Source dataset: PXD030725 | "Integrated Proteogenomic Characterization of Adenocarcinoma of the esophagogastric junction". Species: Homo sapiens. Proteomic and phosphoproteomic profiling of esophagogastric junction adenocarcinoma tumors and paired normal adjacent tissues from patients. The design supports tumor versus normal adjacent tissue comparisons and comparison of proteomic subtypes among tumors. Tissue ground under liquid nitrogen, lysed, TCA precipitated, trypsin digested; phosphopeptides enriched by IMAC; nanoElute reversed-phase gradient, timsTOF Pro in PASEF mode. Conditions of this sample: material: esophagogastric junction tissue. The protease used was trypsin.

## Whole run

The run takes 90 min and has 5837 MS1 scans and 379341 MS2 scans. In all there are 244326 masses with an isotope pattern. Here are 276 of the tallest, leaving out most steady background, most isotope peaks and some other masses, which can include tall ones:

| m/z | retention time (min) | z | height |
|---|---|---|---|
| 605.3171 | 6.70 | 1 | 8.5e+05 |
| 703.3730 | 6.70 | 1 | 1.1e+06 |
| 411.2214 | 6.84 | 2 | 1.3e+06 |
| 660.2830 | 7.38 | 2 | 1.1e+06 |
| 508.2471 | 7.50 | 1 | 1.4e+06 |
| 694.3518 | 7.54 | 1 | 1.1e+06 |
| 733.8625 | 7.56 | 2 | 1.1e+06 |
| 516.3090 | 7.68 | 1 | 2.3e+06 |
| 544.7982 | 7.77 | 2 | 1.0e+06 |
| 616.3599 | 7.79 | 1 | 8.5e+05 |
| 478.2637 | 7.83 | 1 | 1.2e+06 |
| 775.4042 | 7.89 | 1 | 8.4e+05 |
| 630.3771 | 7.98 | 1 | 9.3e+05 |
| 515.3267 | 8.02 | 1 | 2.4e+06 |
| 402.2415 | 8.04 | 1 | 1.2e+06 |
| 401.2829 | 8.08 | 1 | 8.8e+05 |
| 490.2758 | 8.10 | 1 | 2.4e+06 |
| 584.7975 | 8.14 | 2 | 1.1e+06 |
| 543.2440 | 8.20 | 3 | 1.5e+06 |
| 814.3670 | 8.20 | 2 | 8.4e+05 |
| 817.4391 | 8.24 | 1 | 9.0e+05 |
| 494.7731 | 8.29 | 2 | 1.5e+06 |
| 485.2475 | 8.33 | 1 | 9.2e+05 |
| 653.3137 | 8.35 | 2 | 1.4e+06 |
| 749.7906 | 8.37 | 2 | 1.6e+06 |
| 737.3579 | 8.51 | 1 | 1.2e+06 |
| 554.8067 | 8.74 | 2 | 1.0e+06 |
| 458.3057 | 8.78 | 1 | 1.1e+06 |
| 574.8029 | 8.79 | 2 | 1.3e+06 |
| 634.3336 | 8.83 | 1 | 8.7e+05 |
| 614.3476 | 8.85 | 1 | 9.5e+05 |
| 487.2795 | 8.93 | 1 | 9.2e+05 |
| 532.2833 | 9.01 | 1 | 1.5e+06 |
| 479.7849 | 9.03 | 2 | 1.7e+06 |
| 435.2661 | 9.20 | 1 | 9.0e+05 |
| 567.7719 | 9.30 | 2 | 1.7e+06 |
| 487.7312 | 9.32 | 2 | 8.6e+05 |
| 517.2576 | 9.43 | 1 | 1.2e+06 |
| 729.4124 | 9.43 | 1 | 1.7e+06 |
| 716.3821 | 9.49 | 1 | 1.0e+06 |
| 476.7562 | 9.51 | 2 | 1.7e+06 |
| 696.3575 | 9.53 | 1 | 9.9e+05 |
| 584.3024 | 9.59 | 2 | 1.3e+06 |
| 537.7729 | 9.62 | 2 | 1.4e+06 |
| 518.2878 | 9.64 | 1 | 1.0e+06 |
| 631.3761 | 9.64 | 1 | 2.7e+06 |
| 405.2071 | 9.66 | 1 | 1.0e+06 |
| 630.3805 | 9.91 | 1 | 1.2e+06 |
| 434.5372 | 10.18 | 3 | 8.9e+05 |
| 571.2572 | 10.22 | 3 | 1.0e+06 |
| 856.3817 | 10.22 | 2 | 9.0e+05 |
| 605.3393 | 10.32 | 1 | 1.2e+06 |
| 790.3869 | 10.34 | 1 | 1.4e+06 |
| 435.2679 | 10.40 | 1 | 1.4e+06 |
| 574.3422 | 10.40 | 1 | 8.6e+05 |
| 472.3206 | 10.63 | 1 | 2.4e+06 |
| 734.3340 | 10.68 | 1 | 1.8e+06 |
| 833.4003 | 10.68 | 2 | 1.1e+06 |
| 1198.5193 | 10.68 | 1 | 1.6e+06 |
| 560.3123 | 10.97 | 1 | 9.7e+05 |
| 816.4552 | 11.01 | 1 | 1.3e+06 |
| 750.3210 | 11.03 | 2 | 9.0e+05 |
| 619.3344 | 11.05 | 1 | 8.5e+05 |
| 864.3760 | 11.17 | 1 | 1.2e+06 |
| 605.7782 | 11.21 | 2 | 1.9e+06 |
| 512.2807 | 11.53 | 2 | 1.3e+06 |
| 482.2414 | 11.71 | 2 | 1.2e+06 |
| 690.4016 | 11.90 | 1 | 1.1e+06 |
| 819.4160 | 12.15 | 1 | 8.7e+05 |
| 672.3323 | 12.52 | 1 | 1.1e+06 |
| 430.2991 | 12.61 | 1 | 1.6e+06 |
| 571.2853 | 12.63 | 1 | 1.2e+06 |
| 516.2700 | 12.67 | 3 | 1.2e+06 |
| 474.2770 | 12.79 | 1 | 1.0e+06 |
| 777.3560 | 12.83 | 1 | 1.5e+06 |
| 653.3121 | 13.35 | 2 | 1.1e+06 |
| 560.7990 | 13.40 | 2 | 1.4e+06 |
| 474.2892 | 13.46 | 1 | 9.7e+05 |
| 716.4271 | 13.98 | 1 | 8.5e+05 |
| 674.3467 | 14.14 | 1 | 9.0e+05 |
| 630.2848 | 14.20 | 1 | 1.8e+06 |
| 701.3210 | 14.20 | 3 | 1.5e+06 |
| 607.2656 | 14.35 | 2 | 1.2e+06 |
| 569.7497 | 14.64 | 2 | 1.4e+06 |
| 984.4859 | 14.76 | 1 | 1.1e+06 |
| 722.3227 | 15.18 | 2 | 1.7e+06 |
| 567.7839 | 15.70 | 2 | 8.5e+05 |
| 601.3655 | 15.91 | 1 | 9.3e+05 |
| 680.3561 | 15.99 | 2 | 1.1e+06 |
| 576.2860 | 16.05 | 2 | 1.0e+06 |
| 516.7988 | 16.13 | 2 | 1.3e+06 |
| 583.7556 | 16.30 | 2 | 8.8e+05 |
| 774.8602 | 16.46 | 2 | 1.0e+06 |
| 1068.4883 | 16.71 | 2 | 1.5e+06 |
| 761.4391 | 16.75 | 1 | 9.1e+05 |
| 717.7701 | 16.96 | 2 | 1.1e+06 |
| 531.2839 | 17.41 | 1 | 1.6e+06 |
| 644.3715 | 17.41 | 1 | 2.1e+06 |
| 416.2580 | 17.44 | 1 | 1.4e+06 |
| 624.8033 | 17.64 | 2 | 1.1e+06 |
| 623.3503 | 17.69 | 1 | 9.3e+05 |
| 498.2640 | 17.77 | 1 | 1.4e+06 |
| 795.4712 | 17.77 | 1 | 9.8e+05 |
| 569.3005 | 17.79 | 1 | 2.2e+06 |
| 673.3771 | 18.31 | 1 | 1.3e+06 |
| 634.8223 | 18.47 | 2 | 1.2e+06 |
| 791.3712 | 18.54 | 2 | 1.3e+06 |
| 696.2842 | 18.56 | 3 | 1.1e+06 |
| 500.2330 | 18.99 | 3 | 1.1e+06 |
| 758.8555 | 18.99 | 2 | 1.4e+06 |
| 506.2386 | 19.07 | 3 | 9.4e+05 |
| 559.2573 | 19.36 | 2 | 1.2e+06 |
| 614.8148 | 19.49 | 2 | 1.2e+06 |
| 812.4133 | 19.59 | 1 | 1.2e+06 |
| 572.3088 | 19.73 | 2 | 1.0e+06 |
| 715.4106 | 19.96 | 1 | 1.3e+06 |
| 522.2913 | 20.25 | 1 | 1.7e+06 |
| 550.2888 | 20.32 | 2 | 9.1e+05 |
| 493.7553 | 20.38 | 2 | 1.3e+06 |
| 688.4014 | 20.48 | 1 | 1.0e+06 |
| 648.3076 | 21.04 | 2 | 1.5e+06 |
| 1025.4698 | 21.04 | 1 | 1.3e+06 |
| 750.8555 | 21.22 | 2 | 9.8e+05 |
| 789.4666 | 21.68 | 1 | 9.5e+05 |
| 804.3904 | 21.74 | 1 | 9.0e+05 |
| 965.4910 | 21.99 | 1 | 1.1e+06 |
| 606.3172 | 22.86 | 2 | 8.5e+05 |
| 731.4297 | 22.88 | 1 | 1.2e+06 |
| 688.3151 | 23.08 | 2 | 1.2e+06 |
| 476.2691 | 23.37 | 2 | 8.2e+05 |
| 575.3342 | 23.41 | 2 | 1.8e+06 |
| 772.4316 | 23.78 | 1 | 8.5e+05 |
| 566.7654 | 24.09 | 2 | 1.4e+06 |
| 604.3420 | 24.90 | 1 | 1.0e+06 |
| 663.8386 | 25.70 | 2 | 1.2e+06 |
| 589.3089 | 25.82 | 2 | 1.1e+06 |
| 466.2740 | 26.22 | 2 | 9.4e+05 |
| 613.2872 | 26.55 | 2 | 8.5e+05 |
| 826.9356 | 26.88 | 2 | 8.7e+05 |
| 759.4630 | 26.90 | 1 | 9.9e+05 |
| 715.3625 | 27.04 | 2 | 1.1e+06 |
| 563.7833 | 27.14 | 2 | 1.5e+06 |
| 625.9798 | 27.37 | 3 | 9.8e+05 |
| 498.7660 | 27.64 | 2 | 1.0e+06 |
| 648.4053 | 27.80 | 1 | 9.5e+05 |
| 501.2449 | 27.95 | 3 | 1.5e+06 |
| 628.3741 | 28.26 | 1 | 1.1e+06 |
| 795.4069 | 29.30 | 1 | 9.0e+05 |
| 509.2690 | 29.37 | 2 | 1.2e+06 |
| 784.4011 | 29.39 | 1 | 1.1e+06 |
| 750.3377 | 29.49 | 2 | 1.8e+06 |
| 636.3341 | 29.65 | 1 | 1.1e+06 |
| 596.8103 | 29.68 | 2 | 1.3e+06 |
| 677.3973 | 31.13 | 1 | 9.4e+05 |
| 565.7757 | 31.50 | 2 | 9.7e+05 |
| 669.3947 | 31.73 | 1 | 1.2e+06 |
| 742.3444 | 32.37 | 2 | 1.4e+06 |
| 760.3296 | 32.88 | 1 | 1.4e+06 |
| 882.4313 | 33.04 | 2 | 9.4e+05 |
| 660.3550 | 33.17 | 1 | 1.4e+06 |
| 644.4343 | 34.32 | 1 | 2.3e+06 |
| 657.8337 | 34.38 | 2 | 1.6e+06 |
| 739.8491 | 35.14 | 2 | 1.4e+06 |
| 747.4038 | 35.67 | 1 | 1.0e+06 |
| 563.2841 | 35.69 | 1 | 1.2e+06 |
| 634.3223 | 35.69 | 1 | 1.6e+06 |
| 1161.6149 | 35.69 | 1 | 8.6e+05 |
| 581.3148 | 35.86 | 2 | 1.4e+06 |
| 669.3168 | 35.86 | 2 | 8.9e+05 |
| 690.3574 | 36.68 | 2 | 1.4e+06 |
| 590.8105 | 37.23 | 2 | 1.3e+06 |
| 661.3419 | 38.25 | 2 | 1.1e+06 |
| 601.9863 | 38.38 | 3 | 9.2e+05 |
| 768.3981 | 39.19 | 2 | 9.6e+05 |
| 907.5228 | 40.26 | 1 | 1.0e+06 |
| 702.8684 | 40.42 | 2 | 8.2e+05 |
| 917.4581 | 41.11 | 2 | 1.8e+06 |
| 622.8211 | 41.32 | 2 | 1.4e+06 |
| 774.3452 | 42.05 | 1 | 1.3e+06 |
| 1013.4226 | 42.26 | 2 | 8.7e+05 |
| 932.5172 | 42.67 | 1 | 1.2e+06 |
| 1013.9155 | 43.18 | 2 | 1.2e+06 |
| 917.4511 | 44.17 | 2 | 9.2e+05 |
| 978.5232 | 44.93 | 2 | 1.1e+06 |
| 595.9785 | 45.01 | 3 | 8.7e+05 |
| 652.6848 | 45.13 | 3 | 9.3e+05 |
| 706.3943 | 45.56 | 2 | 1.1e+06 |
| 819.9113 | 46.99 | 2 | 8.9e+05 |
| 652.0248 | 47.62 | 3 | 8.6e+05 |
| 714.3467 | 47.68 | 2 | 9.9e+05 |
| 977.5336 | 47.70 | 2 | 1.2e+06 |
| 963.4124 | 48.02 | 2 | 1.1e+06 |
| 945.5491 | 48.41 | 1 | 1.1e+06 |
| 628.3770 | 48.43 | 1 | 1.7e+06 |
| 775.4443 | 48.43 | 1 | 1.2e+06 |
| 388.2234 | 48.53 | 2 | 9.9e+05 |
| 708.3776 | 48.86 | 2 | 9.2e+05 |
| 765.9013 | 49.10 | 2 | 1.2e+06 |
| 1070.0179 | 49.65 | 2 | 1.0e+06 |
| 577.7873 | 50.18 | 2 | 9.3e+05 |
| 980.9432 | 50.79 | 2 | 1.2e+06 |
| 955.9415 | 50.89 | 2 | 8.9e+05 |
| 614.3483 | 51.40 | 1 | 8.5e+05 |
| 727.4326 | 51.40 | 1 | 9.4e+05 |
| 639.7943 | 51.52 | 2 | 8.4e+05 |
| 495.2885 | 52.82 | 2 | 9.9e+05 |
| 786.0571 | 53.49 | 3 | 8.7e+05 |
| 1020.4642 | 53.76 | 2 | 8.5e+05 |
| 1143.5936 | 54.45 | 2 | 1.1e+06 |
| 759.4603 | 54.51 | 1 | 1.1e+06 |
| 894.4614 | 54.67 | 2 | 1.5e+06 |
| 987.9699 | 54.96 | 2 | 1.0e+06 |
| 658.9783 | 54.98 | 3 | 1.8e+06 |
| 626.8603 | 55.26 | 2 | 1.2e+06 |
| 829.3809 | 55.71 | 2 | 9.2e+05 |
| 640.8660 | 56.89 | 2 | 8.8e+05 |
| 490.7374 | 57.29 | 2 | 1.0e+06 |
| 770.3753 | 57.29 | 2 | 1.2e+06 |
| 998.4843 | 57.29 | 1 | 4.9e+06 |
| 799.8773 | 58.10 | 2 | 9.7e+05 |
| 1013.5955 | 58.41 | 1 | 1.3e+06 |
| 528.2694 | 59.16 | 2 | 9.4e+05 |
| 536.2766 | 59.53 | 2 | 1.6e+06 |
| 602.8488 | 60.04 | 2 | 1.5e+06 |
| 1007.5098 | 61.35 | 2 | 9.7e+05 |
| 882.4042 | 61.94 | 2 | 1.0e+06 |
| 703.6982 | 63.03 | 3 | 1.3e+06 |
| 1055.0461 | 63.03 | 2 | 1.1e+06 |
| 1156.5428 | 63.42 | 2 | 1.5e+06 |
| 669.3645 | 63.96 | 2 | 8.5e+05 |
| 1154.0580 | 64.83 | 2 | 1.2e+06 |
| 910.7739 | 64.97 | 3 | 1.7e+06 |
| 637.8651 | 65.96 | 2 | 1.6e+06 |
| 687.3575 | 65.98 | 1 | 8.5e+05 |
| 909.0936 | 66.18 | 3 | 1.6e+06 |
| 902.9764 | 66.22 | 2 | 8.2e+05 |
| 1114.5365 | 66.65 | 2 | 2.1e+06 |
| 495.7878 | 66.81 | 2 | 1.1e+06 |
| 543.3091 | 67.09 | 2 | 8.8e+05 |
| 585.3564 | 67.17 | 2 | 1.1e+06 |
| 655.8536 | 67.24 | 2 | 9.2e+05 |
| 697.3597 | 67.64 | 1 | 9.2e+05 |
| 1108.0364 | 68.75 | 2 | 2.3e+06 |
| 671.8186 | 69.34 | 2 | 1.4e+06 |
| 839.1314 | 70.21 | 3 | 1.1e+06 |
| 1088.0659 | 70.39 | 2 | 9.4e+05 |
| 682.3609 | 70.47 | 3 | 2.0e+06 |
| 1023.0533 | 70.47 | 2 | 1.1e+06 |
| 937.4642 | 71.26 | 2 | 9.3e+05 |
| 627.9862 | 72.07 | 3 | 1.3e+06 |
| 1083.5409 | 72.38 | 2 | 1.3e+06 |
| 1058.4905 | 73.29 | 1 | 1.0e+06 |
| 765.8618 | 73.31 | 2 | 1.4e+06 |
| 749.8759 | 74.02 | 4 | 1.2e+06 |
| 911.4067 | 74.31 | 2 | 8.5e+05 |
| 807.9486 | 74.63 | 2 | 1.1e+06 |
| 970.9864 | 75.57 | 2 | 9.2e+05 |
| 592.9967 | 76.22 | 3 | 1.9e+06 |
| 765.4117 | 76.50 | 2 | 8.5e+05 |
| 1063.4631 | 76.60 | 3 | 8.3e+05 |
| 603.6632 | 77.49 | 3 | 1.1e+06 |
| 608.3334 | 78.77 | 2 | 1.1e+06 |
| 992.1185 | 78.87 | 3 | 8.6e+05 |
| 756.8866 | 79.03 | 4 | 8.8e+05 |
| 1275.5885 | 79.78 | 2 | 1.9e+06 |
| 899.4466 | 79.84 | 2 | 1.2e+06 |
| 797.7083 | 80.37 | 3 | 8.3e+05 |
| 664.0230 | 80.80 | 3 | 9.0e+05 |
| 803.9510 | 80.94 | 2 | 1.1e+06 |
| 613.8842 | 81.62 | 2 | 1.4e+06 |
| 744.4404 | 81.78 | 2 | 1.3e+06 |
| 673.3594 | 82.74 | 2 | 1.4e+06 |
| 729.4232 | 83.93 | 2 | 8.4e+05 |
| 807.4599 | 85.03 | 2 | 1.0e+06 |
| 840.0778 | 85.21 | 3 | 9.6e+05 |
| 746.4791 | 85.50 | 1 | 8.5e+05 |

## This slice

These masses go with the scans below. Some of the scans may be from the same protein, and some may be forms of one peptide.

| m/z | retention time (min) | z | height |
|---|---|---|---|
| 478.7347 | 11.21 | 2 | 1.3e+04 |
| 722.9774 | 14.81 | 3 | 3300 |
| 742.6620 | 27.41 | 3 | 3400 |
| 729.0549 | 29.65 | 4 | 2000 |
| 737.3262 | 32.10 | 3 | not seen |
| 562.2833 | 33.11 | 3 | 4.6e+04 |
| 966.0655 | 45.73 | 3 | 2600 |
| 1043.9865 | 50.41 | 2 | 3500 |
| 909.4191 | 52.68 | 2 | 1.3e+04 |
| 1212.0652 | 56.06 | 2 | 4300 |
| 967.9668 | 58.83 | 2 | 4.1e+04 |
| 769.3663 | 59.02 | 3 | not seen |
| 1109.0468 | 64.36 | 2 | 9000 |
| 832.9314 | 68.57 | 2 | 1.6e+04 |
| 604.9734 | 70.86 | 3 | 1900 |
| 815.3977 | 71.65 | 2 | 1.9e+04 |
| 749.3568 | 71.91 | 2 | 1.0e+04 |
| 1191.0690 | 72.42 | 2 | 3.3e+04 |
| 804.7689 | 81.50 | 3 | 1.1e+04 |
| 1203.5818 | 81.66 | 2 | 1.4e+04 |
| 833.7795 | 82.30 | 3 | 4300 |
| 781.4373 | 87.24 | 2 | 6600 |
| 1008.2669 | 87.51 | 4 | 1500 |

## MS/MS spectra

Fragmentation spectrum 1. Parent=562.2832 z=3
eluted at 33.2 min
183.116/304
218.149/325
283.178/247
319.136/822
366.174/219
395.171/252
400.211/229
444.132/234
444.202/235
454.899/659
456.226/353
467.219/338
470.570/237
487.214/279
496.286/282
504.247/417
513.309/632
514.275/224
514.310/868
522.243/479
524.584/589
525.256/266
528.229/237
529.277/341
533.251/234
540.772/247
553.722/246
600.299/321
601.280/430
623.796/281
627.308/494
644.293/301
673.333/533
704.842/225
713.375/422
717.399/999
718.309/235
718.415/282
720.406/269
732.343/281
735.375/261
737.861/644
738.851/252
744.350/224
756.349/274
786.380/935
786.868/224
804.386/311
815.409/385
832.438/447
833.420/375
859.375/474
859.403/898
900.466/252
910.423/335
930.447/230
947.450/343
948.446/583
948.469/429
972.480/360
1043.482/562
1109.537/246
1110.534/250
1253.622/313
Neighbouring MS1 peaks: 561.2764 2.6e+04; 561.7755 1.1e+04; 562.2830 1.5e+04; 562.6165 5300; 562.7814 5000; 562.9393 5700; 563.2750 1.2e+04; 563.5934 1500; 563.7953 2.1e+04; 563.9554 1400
Potential peptides: {"IPEVHHISQDPLHY": 0.99}
Matched peaks:
y2: 319.14
internal EVH: 366.17
y4: 529.28
y10++: 623.80
b11++: 627.31
y5: 644.29
y11++: 673.33
b6: 713.38
y12++: 737.86
y13++: 786.38
y7: 859.40
y8: 972.48
y9: 1109.54
y9 isotope: 1110.53
b11: 1253.62

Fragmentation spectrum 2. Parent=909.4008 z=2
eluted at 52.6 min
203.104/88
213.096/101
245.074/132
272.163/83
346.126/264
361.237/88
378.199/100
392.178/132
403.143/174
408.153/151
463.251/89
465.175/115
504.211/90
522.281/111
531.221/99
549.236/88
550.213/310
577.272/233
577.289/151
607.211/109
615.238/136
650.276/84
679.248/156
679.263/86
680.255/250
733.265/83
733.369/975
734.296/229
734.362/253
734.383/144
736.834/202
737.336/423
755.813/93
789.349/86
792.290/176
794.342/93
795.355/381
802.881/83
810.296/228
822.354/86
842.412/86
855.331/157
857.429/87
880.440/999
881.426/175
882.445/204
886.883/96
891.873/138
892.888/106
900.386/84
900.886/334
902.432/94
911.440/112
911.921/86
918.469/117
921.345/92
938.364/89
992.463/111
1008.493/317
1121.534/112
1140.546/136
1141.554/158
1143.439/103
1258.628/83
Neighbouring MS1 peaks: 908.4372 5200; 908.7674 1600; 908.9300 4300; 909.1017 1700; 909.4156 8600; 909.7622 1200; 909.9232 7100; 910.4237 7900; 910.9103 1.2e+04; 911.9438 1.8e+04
Potential peptides: {"TEDGFEMQFGVNHLGH": 0.99}
Matched peaks:
a2: 203.10
y2: 213.10
internal ED: 245.07
b3: 346.13
b4: 403.14
internal GFEM: 465.18
b5: 550.21
y5: 577.29
b6: 679.26
y7: 733.37
y13++: 736.83
b7-H2O: 792.29
y14++: 794.34
b7: 810.30
y8: 880.44
prec-H2O++: 900.39
prec-NH3++: 900.89
b8-NH3: 921.35
b8: 938.36
y9: 1008.49

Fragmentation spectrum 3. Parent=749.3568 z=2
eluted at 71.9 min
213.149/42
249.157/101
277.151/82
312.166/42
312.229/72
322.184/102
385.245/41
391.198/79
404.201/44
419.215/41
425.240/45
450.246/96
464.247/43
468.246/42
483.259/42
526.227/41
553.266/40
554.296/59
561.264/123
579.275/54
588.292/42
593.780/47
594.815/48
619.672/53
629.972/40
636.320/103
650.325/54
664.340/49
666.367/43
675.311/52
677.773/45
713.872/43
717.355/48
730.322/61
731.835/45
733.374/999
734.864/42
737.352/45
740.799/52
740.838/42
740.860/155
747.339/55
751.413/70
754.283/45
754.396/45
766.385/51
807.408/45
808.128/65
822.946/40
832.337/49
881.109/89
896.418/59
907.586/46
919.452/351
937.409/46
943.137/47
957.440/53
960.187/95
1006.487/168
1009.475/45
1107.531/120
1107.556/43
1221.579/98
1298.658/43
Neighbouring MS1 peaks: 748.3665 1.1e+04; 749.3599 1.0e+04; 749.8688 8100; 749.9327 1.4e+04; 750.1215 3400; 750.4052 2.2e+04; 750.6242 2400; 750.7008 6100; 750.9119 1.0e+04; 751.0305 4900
Potential peptides: {"LYNTSWPWQFR": 0.99}
Matched peaks:
a2: 249.16
b2: 277.15
y2: 322.18
b3: 391.20
y3: 450.25
b5-H2O: 561.26
b5: 579.28
y4: 636.32
y5: 733.37
prec-NH3++: 740.86
b6-H2O: 747.34
y6: 919.45
y7: 1006.49
y8: 1107.53
y9: 1221.58

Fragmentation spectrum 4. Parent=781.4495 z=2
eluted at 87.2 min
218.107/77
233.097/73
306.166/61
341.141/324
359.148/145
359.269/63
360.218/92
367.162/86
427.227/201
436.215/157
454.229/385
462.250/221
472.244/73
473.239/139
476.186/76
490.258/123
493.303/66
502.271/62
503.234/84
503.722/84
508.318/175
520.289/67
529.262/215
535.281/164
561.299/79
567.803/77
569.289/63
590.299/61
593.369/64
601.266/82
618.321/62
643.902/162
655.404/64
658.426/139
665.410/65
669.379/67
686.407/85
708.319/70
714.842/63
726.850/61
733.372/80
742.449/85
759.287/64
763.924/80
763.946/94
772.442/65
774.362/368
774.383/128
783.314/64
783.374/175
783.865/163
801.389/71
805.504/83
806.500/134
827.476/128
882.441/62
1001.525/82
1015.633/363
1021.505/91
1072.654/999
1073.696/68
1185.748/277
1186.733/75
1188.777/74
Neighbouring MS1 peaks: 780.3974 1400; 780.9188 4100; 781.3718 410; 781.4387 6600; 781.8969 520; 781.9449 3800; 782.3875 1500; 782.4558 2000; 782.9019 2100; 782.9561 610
Potential peptides: {"SSTTLGPIFWLLVK": 0.99}
Matched peaks:
y3: 359.27
b5-H2O: 472.24
b5: 490.26
y8++: 508.32
b6-H2O: 529.26
y10++: 593.37
y11++: 643.90
y5: 658.43
prec-H2O++: 772.44
y6: 805.50
y8: 1015.63
y9: 1072.65
y10: 1185.75

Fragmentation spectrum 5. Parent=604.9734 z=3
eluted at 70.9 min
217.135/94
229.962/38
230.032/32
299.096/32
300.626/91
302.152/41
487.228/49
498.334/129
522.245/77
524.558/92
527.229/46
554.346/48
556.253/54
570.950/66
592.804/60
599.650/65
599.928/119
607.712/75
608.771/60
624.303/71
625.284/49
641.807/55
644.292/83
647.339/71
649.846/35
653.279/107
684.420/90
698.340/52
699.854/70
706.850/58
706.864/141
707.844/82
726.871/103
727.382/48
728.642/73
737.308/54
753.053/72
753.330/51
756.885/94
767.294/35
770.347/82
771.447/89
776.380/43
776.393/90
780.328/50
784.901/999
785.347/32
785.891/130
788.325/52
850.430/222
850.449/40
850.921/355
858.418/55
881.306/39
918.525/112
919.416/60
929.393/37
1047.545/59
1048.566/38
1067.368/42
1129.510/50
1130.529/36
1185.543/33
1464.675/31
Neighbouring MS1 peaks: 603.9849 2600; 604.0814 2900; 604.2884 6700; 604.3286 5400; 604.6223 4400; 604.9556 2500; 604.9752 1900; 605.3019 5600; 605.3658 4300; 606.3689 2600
Potential peptides: {"LMGVNNHEFSWLIPR": 0.99}
Matched peaks:
a2: 217.14
b3: 302.15
y4: 498.33
b10-H2O++: 556.25
y9++: 592.80
y10++: 649.85
y5: 684.42
y11-NH3++: 698.34
y11++: 706.86
y6: 771.45
y13-NH3++: 776.39
y13++: 784.90
y14++: 850.43
y7: 918.53
y8: 1047.55
b10: 1129.51

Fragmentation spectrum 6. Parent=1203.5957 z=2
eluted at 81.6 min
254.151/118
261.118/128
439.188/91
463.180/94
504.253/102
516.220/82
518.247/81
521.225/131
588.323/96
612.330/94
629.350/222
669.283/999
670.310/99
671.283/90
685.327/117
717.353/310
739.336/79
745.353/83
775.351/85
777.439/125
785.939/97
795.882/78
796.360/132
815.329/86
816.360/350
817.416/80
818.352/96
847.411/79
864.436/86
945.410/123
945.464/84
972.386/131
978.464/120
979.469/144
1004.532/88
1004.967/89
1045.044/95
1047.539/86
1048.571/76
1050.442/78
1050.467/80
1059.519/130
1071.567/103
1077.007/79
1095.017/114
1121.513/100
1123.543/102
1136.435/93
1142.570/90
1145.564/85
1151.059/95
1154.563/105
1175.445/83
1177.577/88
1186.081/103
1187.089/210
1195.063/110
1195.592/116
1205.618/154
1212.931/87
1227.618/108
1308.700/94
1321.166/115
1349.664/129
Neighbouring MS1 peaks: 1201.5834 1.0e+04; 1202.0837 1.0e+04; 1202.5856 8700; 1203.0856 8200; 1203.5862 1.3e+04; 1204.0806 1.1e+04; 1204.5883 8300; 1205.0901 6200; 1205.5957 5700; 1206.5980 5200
Potential peptides: {"VTVATC[Carbamidomethyl]ALNQWALDFEGNLQR": 0.60, "anything else": 0.40}
Matched peaks:
b7-H2O: 685.33
y13++: 795.88
y8: 978.46
y8 isotope: 979.47
y19-NH3++: 1095.02
y10-NH3: 1145.56
prec-NH3++: 1195.06

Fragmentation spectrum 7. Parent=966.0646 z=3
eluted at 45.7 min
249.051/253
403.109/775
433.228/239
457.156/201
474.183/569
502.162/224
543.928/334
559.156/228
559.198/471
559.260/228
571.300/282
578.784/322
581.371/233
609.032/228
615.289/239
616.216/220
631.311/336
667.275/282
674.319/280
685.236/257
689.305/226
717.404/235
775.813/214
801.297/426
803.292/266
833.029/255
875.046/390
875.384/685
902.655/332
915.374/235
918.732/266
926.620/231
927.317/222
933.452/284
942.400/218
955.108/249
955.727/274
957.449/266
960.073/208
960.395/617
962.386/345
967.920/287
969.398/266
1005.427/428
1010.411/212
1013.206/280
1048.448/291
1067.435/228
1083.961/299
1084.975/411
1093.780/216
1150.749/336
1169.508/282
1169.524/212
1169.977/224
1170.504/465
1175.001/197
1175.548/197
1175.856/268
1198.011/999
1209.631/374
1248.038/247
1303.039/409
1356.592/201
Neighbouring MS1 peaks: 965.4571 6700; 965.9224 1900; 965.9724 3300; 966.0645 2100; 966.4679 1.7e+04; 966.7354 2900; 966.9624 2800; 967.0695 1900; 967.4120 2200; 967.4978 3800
Potential peptides: {"C[Carbamidomethyl]MQ[Ammonia-loss]VGGNASASSFFHQHGC[Carbamidomethyl]STNDTNAK": 0.40, "anything else": 0.60}
Matched peaks:
b3: 403.11
b5: 559.20
b6: 616.22
b8: 801.30
b17++: 915.37
prec-H2O+++: 960.07
prec-NH3+++: 960.40
y17++: 969.40
y9: 1010.41
y19++: 1048.45
y10: 1067.44
y20++: 1083.96
y22++: 1169.51
y23++: 1198.01
y25++: 1303.04

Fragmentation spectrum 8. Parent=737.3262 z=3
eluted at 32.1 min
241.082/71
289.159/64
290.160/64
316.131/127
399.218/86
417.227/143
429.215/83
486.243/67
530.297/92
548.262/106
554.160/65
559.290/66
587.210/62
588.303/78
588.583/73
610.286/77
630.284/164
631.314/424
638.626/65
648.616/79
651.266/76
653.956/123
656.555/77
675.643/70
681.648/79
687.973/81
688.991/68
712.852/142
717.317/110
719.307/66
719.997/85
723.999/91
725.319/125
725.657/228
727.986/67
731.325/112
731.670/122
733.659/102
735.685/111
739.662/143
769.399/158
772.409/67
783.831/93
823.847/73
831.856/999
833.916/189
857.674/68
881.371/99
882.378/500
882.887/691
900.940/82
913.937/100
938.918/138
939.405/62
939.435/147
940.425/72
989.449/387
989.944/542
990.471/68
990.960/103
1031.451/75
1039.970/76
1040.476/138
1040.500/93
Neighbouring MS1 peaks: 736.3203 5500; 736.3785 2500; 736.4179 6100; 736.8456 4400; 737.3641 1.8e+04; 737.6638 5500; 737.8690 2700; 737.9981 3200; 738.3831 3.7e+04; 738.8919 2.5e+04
Potential peptides: {"MTTLTPAYHAENYSPEDNR": 0.90}
Matched peaks:
y2: 289.16
b3-H2O: 316.13
b4-H2O: 429.22
y5: 630.28
y6: 717.32
prec-H2O+++: 731.33
prec-NH3+++: 731.67
y14++: 831.86
y15++: 882.38
y15++ isotope: 882.89
y16++: 938.92
y17++: 989.45
y17++ isotope: 989.94
y18-NH3++: 1031.45
y18++: 1039.97
y18++ isotope: 1040.48

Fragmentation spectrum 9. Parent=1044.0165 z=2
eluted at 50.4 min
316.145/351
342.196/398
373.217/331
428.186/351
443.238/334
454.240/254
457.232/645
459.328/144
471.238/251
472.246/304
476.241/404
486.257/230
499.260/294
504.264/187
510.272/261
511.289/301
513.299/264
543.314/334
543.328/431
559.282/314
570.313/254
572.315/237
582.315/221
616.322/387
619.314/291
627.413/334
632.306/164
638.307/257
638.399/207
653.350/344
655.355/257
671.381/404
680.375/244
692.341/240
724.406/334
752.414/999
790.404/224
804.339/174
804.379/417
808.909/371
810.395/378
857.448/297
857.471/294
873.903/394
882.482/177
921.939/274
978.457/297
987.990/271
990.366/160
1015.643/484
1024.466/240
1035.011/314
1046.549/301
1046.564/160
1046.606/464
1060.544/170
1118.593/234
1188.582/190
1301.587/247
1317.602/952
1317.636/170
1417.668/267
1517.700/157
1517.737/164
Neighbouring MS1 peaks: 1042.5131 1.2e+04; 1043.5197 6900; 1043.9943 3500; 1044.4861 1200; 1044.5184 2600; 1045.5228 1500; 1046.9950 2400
Potential peptides: {"ILDEVTVEEDSYLAHPTR": 0.90}
Matched peaks:
b3: 342.20
y3: 373.22
b4: 471.24
y4: 510.27
b5: 570.31
b6-H2O: 653.35
b7-H2O: 752.41
y14++: 808.91
y7: 857.47
y16-H2O++: 921.94
y17-H2O++: 978.46
prec-H2O++: 1035.01
y10: 1188.58
y11: 1317.60
y13: 1517.74

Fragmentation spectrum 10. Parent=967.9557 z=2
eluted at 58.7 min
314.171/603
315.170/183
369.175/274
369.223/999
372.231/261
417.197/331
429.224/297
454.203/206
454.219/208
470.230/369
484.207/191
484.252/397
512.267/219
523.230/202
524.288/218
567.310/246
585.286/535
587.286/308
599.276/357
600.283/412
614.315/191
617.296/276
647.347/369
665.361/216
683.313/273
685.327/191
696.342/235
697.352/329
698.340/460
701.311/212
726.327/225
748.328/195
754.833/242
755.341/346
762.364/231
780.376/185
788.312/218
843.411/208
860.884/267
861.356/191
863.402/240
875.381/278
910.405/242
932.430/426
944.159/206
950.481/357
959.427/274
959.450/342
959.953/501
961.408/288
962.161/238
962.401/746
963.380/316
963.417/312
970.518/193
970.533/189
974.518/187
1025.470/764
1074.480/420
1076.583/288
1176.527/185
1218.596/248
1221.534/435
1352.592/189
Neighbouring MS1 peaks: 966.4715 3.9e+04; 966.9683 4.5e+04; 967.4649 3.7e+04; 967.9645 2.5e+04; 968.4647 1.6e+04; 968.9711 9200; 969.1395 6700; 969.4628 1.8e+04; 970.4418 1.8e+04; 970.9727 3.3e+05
Potential peptides: {"VVDLGTEFLTC[Carbamidomethyl]DC[Carbamidomethyl]HLR": 0.90}
Matched peaks:
b3: 314.17
b6-H2O: 567.31
y4: 585.29
b7-H2O: 696.34
y11++: 726.33
y12++: 754.83
y12++ isotope: 755.34
b8-H2O: 843.41
prec-NH3++: 959.45
prec-NH3++ isotope: 959.95
y7: 961.41
b9: 974.52
y8: 1074.48
y9: 1221.53

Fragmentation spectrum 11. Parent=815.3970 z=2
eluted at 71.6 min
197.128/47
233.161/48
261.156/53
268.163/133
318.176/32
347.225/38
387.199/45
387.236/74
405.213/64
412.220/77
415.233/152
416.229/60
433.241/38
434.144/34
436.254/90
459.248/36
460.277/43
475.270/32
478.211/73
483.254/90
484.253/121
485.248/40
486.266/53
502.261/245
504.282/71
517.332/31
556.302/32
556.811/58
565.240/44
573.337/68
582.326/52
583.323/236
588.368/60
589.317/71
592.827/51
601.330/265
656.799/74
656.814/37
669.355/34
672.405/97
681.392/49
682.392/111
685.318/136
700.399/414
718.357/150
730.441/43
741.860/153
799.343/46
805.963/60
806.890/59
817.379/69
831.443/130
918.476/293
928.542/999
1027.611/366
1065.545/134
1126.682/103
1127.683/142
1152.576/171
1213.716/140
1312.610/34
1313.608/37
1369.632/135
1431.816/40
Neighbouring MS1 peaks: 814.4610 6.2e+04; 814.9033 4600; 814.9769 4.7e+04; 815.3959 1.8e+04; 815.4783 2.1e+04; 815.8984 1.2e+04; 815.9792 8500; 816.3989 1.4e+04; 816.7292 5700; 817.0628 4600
Potential peptides: {"FLGC[Carbamidomethyl]SFSLEEALEK": 0.99}
Matched peaks:
a2: 233.16
b2: 261.16
b3: 318.18
y7++: 416.23
y4: 460.28
b4: 478.21
b5: 565.24
y5: 589.32
y11++: 656.81
y12++: 685.32
y6: 718.36
y13++: 741.86
b7: 799.34
prec-NH3++: 806.89
y7: 831.44
y8: 918.48
y9: 1065.55
y10: 1152.58
y11: 1312.61
y11 isotope: 1313.61
y12: 1369.63

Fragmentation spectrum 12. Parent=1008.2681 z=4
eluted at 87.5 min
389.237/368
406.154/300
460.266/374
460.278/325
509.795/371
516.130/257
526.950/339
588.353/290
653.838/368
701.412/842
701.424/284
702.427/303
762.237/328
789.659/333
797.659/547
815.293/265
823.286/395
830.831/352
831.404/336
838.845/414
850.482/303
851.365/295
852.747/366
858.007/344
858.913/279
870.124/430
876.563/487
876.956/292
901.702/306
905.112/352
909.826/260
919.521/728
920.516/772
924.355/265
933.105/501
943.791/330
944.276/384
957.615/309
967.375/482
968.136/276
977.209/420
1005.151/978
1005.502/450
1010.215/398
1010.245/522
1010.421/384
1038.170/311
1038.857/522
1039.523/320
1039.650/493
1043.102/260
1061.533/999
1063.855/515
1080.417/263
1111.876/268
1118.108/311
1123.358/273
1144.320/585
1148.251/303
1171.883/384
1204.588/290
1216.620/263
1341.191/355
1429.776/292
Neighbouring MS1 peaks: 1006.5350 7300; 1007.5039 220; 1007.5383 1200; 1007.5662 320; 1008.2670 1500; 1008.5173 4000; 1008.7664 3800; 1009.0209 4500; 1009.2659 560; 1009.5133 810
Potential peptides: {"SVLITTGFPTHFNHEPPEETDGPPGAVALVAFLQALEK": 0.60, "anything else": 0.40}
Matched peaks:
y3: 389.24
y8++: 460.27
y4: 460.28
y9++: 509.80
y6: 701.42
y8: 919.52
y29+++: 1038.86
b31+++: 1061.53
b33+++: 1148.25

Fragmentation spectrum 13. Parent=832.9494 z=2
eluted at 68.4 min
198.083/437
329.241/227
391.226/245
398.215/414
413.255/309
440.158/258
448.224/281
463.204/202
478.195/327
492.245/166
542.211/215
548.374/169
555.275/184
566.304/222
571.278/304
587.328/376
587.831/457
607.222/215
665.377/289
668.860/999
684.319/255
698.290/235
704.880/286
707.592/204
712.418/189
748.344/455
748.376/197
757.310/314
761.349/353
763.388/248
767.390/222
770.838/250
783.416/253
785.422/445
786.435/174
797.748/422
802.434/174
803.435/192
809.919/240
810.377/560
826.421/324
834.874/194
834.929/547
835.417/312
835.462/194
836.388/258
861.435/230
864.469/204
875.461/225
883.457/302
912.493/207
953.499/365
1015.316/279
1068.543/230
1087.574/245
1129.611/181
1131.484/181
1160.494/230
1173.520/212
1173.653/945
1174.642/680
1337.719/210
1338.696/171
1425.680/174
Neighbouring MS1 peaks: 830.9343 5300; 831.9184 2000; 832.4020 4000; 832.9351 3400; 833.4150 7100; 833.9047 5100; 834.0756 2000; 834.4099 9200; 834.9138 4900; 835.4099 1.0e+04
Potential peptides: {"NTIYPLTVDGTVFPK": 0.90}
Matched peaks:
b4: 492.25
y11++: 587.33
y11++ isotope: 587.83
y12++: 668.86
b7-H2O: 785.42
b7: 803.44
y11: 1173.65

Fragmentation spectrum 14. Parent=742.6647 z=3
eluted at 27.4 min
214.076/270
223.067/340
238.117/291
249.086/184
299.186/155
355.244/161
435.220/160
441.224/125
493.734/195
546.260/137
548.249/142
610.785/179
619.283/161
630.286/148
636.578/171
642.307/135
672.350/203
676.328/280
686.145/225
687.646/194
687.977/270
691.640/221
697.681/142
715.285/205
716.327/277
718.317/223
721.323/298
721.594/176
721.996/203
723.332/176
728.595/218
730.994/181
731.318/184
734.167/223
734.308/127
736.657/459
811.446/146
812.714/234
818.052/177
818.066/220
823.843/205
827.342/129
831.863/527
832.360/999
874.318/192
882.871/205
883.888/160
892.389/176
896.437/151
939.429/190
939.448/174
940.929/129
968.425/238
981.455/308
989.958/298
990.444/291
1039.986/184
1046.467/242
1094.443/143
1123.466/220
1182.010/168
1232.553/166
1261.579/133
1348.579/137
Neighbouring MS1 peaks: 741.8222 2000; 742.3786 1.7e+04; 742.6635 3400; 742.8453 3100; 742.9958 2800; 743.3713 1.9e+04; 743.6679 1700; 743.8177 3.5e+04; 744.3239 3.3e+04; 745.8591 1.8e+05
Against scan 8, this peptide measures about 16.02 Da heavier. The peaks in common include that scan's y5, y14++ and y18++.
Potential peptides: {"M[Oxidation]TTLTPAYHAENYSPEDNR": 0.90}
Matched peaks:
b2: 249.09
b5-H2O: 546.26
y5: 630.29
prec-H2O+++: 736.66
y14++: 831.86
y14++ isotope: 832.36
y18++: 1039.99
y9: 1123.47
b11: 1232.55

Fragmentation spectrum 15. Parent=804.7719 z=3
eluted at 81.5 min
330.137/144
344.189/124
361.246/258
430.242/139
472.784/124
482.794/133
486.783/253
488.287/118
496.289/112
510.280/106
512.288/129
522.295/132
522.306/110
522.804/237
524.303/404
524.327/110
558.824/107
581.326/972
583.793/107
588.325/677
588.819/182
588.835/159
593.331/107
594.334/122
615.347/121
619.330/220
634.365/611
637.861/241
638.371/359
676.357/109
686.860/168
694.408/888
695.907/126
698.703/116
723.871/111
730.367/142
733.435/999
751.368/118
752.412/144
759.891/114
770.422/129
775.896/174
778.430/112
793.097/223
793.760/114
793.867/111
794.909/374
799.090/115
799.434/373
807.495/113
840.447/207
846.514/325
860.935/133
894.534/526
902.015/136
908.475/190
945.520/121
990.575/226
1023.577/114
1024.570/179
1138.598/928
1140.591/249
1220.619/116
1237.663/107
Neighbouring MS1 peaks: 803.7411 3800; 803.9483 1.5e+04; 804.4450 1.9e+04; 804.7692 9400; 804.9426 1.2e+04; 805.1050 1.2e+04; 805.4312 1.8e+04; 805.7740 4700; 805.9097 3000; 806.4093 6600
Potential peptides: {"GVHGGLLVLGSANVDESLLGYLTK": 0.99}
Matched peaks:
internal GSAN: 330.14
y3: 361.25
b11-H2O++: 486.78
y9++: 512.29
b12-H2O++: 522.31
y4: 524.30
y5: 581.33
b13++: 588.33
y11++: 619.33
b7: 634.37
b14++: 637.86
y12++: 676.36
b15-NH3++: 686.86
y6: 694.41
b8: 733.44
b16++: 759.89
b17-NH3++: 794.91
prec-NH3+++: 799.09
y7: 807.50
y16++: 840.45
b9: 846.51
y8: 894.53
b11: 990.58
y9: 1023.58
y10: 1138.60
y11-NH3: 1220.62
y11: 1237.66

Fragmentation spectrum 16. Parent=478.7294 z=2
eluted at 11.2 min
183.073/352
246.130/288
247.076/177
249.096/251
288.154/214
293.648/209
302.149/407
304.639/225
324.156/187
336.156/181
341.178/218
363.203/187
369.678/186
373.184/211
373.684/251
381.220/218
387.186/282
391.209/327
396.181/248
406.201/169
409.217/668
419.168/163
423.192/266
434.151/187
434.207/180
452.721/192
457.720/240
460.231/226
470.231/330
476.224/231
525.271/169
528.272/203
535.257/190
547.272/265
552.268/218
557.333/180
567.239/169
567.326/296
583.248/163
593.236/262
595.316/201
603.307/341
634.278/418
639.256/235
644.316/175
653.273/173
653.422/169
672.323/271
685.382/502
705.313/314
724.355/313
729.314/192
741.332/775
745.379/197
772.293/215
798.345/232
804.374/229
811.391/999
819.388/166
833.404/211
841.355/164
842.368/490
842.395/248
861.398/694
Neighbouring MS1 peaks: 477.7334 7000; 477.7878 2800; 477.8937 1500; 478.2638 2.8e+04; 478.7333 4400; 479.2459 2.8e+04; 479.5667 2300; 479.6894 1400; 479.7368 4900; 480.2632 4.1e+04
Potential peptides: unknown

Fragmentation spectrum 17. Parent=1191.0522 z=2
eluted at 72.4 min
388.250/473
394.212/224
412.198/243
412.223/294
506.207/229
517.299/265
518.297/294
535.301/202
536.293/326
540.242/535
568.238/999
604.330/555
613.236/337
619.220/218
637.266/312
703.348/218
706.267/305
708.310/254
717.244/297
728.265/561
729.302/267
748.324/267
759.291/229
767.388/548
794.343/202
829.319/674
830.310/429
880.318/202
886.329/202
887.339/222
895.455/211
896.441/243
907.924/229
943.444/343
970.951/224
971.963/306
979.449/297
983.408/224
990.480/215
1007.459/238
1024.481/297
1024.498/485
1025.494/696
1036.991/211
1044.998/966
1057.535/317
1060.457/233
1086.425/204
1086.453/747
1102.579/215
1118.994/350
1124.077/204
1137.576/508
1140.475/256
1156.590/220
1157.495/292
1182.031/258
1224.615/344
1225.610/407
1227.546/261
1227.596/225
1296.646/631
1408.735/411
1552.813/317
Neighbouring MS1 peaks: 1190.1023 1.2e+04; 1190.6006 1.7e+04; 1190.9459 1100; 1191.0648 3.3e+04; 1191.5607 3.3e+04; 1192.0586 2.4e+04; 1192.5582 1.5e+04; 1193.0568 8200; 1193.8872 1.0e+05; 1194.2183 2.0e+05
Potential peptides: {"YEFGAC[Carbamidomethyl]TGSLASLEQYSEQLK": 0.99}
Matched peaks:
y3: 388.25
y4: 517.30
a5: 540.24
b5: 568.24
y5: 604.33
b6: 728.27
y6: 767.39
b7: 829.32
b8: 886.33
b8 isotope: 887.34
y7: 895.46
y8-NH3: 1007.46
y8: 1024.50
y19++: 1045.00
b10: 1086.45
y9: 1137.58
b11: 1157.50
prec-H2O++: 1182.03
y10: 1224.62
y10 isotope: 1225.61
y12: 1408.74
y14: 1552.81

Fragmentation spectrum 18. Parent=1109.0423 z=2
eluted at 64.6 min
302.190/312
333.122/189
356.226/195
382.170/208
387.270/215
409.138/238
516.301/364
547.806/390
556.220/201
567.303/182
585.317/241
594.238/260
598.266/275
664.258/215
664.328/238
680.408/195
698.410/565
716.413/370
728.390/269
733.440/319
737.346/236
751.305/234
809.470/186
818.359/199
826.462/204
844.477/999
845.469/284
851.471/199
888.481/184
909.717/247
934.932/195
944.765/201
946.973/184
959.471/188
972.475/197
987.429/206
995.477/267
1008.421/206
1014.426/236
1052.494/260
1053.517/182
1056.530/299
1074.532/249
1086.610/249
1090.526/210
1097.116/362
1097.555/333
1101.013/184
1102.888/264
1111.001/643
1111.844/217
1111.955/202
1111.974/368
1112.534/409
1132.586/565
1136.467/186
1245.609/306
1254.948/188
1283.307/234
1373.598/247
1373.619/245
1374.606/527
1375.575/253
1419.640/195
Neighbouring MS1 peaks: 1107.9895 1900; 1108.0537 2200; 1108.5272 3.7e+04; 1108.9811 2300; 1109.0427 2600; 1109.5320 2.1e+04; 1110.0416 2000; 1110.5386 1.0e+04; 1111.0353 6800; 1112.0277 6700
Potential peptides: {"TLTISSLQPEDVATYYC[Carbamidomethyl]QK": 0.50, "anything else": 0.50}
Matched peaks:
b5: 516.30
b6-H2O: 585.32
y4: 598.27
b7-H2O: 698.41
b7: 716.41
b8-H2O: 826.46
b8: 844.48
y11: 1373.60

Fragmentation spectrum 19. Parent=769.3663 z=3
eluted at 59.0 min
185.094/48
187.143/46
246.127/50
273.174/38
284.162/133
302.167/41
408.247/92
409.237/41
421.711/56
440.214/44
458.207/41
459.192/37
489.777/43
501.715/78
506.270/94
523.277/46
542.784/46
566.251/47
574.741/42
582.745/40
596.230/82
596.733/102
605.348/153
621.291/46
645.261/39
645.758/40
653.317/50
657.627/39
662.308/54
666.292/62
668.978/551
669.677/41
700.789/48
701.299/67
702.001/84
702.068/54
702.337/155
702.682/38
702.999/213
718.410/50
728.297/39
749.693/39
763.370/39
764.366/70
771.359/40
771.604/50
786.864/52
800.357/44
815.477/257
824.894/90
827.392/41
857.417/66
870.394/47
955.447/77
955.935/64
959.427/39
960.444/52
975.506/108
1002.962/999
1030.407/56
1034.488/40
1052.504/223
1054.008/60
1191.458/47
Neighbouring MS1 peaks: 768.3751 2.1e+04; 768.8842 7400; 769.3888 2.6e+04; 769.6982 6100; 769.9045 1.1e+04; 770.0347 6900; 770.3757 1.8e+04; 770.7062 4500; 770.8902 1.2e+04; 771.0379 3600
Potential peptides: {"TTVPC[Carbamidomethyl]VTHAGFC[Carbamidomethyl]C[Carbamidomethyl]PLVVTMR": 0.90}
Matched peaks:
b2-H2O: 185.09
b3-H2O: 284.16
b3: 302.17
y7++: 408.25
internal TVPC[Carbamidomethyl]: 458.21
y4: 506.27
y5: 605.35
b12++: 666.29
y17+++: 668.98
y18+++: 702.00
y18+++ isotope: 702.34
y6: 718.41
prec-H2O+++: 763.37
y7: 815.48
y14++: 824.89
y8: 975.51
y17++: 1002.96
y18++: 1052.50

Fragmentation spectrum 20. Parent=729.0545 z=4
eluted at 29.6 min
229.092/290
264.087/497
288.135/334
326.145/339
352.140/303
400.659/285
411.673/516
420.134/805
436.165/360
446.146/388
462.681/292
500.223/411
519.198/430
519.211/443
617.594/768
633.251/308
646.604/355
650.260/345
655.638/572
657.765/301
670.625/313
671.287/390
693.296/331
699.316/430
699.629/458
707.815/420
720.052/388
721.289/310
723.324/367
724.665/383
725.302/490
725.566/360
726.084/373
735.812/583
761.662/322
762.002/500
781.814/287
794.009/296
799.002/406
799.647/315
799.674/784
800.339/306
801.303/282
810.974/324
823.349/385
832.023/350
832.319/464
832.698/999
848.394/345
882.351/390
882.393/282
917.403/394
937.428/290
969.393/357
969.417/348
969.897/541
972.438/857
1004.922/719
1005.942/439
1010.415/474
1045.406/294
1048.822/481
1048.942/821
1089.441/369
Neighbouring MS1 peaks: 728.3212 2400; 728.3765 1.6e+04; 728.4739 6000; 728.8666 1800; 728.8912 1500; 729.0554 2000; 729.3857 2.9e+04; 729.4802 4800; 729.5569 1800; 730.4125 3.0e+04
Potential peptides: {"C[Carbamidomethyl]MQVGGNASASSFFHQHGC[Carbamidomethyl]STNDTNAK": 0.90}
Matched peaks:
internal GGN: 229.09
a2: 264.09
b3: 420.13
b4: 519.21
y16+++: 617.59
b6: 633.25
y17+++: 646.60
y12-H2O++: 657.77
y23+++: 799.00
y14-NH3++: 800.34
b8-NH3: 801.30
y24+++: 832.02
y17++: 969.42
y18++: 1004.92
y9: 1010.42
b11-H2O: 1045.41

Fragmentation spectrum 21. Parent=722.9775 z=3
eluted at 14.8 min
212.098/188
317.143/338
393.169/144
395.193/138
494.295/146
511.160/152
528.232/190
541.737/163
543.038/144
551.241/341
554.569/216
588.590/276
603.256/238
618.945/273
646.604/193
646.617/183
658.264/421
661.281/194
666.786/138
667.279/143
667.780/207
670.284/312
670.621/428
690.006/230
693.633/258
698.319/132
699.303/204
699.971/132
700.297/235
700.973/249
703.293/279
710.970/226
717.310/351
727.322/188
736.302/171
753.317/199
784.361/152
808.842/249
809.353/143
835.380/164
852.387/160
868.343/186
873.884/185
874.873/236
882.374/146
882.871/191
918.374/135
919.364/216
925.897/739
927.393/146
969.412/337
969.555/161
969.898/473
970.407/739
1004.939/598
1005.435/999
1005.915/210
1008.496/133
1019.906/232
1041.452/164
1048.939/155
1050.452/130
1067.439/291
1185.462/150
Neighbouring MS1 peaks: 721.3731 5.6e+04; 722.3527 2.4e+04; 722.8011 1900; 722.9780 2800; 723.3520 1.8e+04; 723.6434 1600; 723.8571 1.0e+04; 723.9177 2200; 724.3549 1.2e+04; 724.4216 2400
Potential peptides: {"ASASSFFHQHGC[Carbamidomethyl]STNDTNAK": 0.99}
Matched peaks:
b4: 317.14
b10-H2O++: 541.74
b6: 551.24
y12-NH3++: 658.26
y12++: 666.79
b7: 698.32
y19+++: 699.30
prec-NH3+++: 717.31
b14++: 753.32
y14++: 808.84
b8: 835.38
y15-NH3++: 873.88
y15++: 882.37
y15++ isotope: 882.87
b17++: 918.37
y16++: 925.90
y17++: 969.41
y18++: 1004.94
y18++ isotope: 1005.44
y10: 1067.44

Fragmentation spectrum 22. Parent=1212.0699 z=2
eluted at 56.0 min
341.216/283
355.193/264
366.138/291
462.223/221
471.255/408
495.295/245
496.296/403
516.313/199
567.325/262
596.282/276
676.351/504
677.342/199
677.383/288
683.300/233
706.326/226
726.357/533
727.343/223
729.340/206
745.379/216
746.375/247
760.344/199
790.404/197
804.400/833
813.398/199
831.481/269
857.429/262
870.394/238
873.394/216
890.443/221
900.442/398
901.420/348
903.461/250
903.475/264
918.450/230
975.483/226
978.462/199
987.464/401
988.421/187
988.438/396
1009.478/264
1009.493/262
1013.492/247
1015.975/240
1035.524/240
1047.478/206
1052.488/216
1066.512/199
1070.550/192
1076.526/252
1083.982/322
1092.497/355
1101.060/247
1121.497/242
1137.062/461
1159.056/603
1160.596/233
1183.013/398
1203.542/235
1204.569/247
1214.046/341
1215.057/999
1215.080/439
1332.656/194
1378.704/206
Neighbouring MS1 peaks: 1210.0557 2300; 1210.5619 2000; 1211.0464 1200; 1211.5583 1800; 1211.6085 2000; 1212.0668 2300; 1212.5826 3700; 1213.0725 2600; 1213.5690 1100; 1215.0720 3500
Potential peptides: {"IANTLAC[Carbamidomethyl]SSSSPAEMVQC[Carbamidomethyl]LQQK": 0.90}
Matched peaks:
b5-H2O: 495.30
y4: 516.31
y5: 676.35
b7-H2O: 726.36
b7-NH3: 727.34
y6: 804.40
b8-H2O: 813.40
a9: 890.44
b9-H2O: 900.44
b9-NH3: 901.42
y7: 903.48
b9: 918.45
b10-H2O: 987.46
b10-NH3: 988.44
b11: 1092.50
prec-NH3++: 1203.54

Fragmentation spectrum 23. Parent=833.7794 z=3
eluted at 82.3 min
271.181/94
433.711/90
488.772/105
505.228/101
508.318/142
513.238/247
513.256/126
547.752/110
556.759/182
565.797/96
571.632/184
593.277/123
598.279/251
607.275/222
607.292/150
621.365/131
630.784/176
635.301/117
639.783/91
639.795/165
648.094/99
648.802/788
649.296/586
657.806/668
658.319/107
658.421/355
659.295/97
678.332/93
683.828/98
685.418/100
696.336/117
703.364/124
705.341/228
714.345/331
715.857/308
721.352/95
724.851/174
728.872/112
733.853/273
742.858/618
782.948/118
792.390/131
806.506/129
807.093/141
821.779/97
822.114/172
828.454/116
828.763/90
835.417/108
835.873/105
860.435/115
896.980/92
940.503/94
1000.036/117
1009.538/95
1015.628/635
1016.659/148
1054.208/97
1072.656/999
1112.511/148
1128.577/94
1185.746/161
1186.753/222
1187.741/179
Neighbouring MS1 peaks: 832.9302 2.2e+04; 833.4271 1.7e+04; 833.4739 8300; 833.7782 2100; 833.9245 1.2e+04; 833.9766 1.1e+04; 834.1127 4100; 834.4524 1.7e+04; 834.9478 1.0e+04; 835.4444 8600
Compared with scan 4, this peptide measures about 937.43 Da heavier. Shared peaks include scan 4's y5, y8, y8++, y9 and y10.
Potential peptides: {"HTGIHGSTFSSTTLGPIFWLLVK": 0.90}
Matched peaks:
y8++: 508.32
b10++: 513.24
b11-H2O++: 547.75
b11++: 556.76
b12-H2O++: 598.28
b12++: 607.28
b13-H2O++: 648.80
b13++: 657.81
y5: 658.42
y12-H2O++: 685.42
b14-H2O++: 705.34
b14++: 714.35
b15-H2O++: 733.85
b15++: 742.86
y16-NH3++: 896.98
y17-NH3++: 940.50
y8: 1015.63
y9: 1072.66
b11: 1112.51
y10: 1185.75
y10 isotope: 1186.75

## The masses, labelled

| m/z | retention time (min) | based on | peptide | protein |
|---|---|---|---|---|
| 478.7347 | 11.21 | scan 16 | unknown | - |
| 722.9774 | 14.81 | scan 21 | ASASSFFHQHGC[Carbamidomethyl]STNDTNAK | ARFGAP3 |
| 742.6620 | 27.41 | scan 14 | M[Oxidation]TTLTPAYHAENYSPEDNR | NADSYN1 |
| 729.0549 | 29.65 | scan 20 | C[Carbamidomethyl]MQVGGNASASSFFHQHGC[Carbamidomethyl]STNDTNAK | ARFGAP3 |
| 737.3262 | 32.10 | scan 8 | MTTLTPAYHAENYSPEDNR | NADSYN1 |
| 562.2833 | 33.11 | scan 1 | IPEVHHISQDPLHY | DGLUCY |
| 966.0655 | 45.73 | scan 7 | C[Carbamidomethyl]MQ[Ammonia-loss]VGGNASASSFFHQHGC[Carbamidomethyl]STNDTNAK (only a guess) | ARFGAP3, if the peptide is right |
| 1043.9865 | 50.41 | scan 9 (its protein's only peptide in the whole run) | ILDEVTVEEDSYLAHPTR | PLEKHO1 (rests on one peptide) |
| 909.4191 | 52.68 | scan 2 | TEDGFEMQFGVNHLGH | RDH13 (or a close relative) |
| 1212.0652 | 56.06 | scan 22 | IANTLAC[Carbamidomethyl]SSSSPAEMVQC[Carbamidomethyl]LQQK | CES3 |
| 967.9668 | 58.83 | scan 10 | VVDLGTEFLTC[Carbamidomethyl]DC[Carbamidomethyl]HLR | ADGRA2 |
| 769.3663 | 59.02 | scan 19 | TTVPC[Carbamidomethyl]VTHAGFC[Carbamidomethyl]C[Carbamidomethyl]PLVVTMR | DGLUCY |
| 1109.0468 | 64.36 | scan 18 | TLTISSLQPEDVATYYC[Carbamidomethyl]QK (only a guess) | IGKV1-27, if the peptide is right |
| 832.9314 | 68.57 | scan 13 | NTIYPLTVDGTVFPK | CES3 |
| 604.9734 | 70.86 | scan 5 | LMGVNNHEFSWLIPR | CES3 |
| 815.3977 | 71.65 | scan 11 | FLGC[Carbamidomethyl]SFSLEEALEK | DGLUCY |
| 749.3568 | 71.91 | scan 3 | LYNTSWPWQFR | NADSYN1 |
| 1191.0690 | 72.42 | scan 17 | YEFGAC[Carbamidomethyl]TGSLASLEQYSEQLK | DGLUCY |
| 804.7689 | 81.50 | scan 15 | GVHGGLLVLGSANVDESLLGYLTK | NADSYN1 |
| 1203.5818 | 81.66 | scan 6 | VTVATC[Carbamidomethyl]ALNQWALDFEGNLQR (uncertain) | NADSYN1, if the peptide is right |
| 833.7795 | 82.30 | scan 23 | HTGIHGSTFSSTTLGPIFWLLVK | RDH13 |
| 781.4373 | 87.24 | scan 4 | SSTTLGPIFWLLVK | RDH13 |
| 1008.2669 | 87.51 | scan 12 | SVLITTGFPTHFNHEPPEETDGPPGAVALVAFLQALEK (uncertain) | DGLUCY, if the peptide is right |

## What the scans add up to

- Scans 1, 11, 17 and 19: 4 peptides of D-glutamate cyclase, mitochondrial (DGLUCY, Q7Z3D6). These scans cover residues 95-115, 121-134, 148-167 and 271-284 of its 616 residues. Scan 12 may belong here too.
- Scans 2, 4 and 23: 3 peptides of Retinol dehydrogenase 13 (RDH13, Q8NBN7). These scans cover residues 135-150 and 240-262 of its 331 residues. 1 of the peptides could also come from a close relative.
- Scans 3, 8, 14 and 15: 3 peptides of Glutamine-dependent NAD(+) synthetase (NADSYN1, Q6IA69). These scans cover residues 505-528, 650-668 and 675-685 of its 706 residues. Scan 6 may belong here too.
- Scans 5, 13 and 22: 3 peptides of Carboxylesterase 3 (CES3, Q6UWW8). These scans cover residues 275-296, 309-323 and 340-354 of its 571 residues.
- Scans 20 and 21: 2 peptides of ADP-ribosylation factor GTPase-activating protein 3 (ARFGAP3, Q9NP61). These scans cover residues 78-104 of its 516 residues. Scan 7 may belong here too.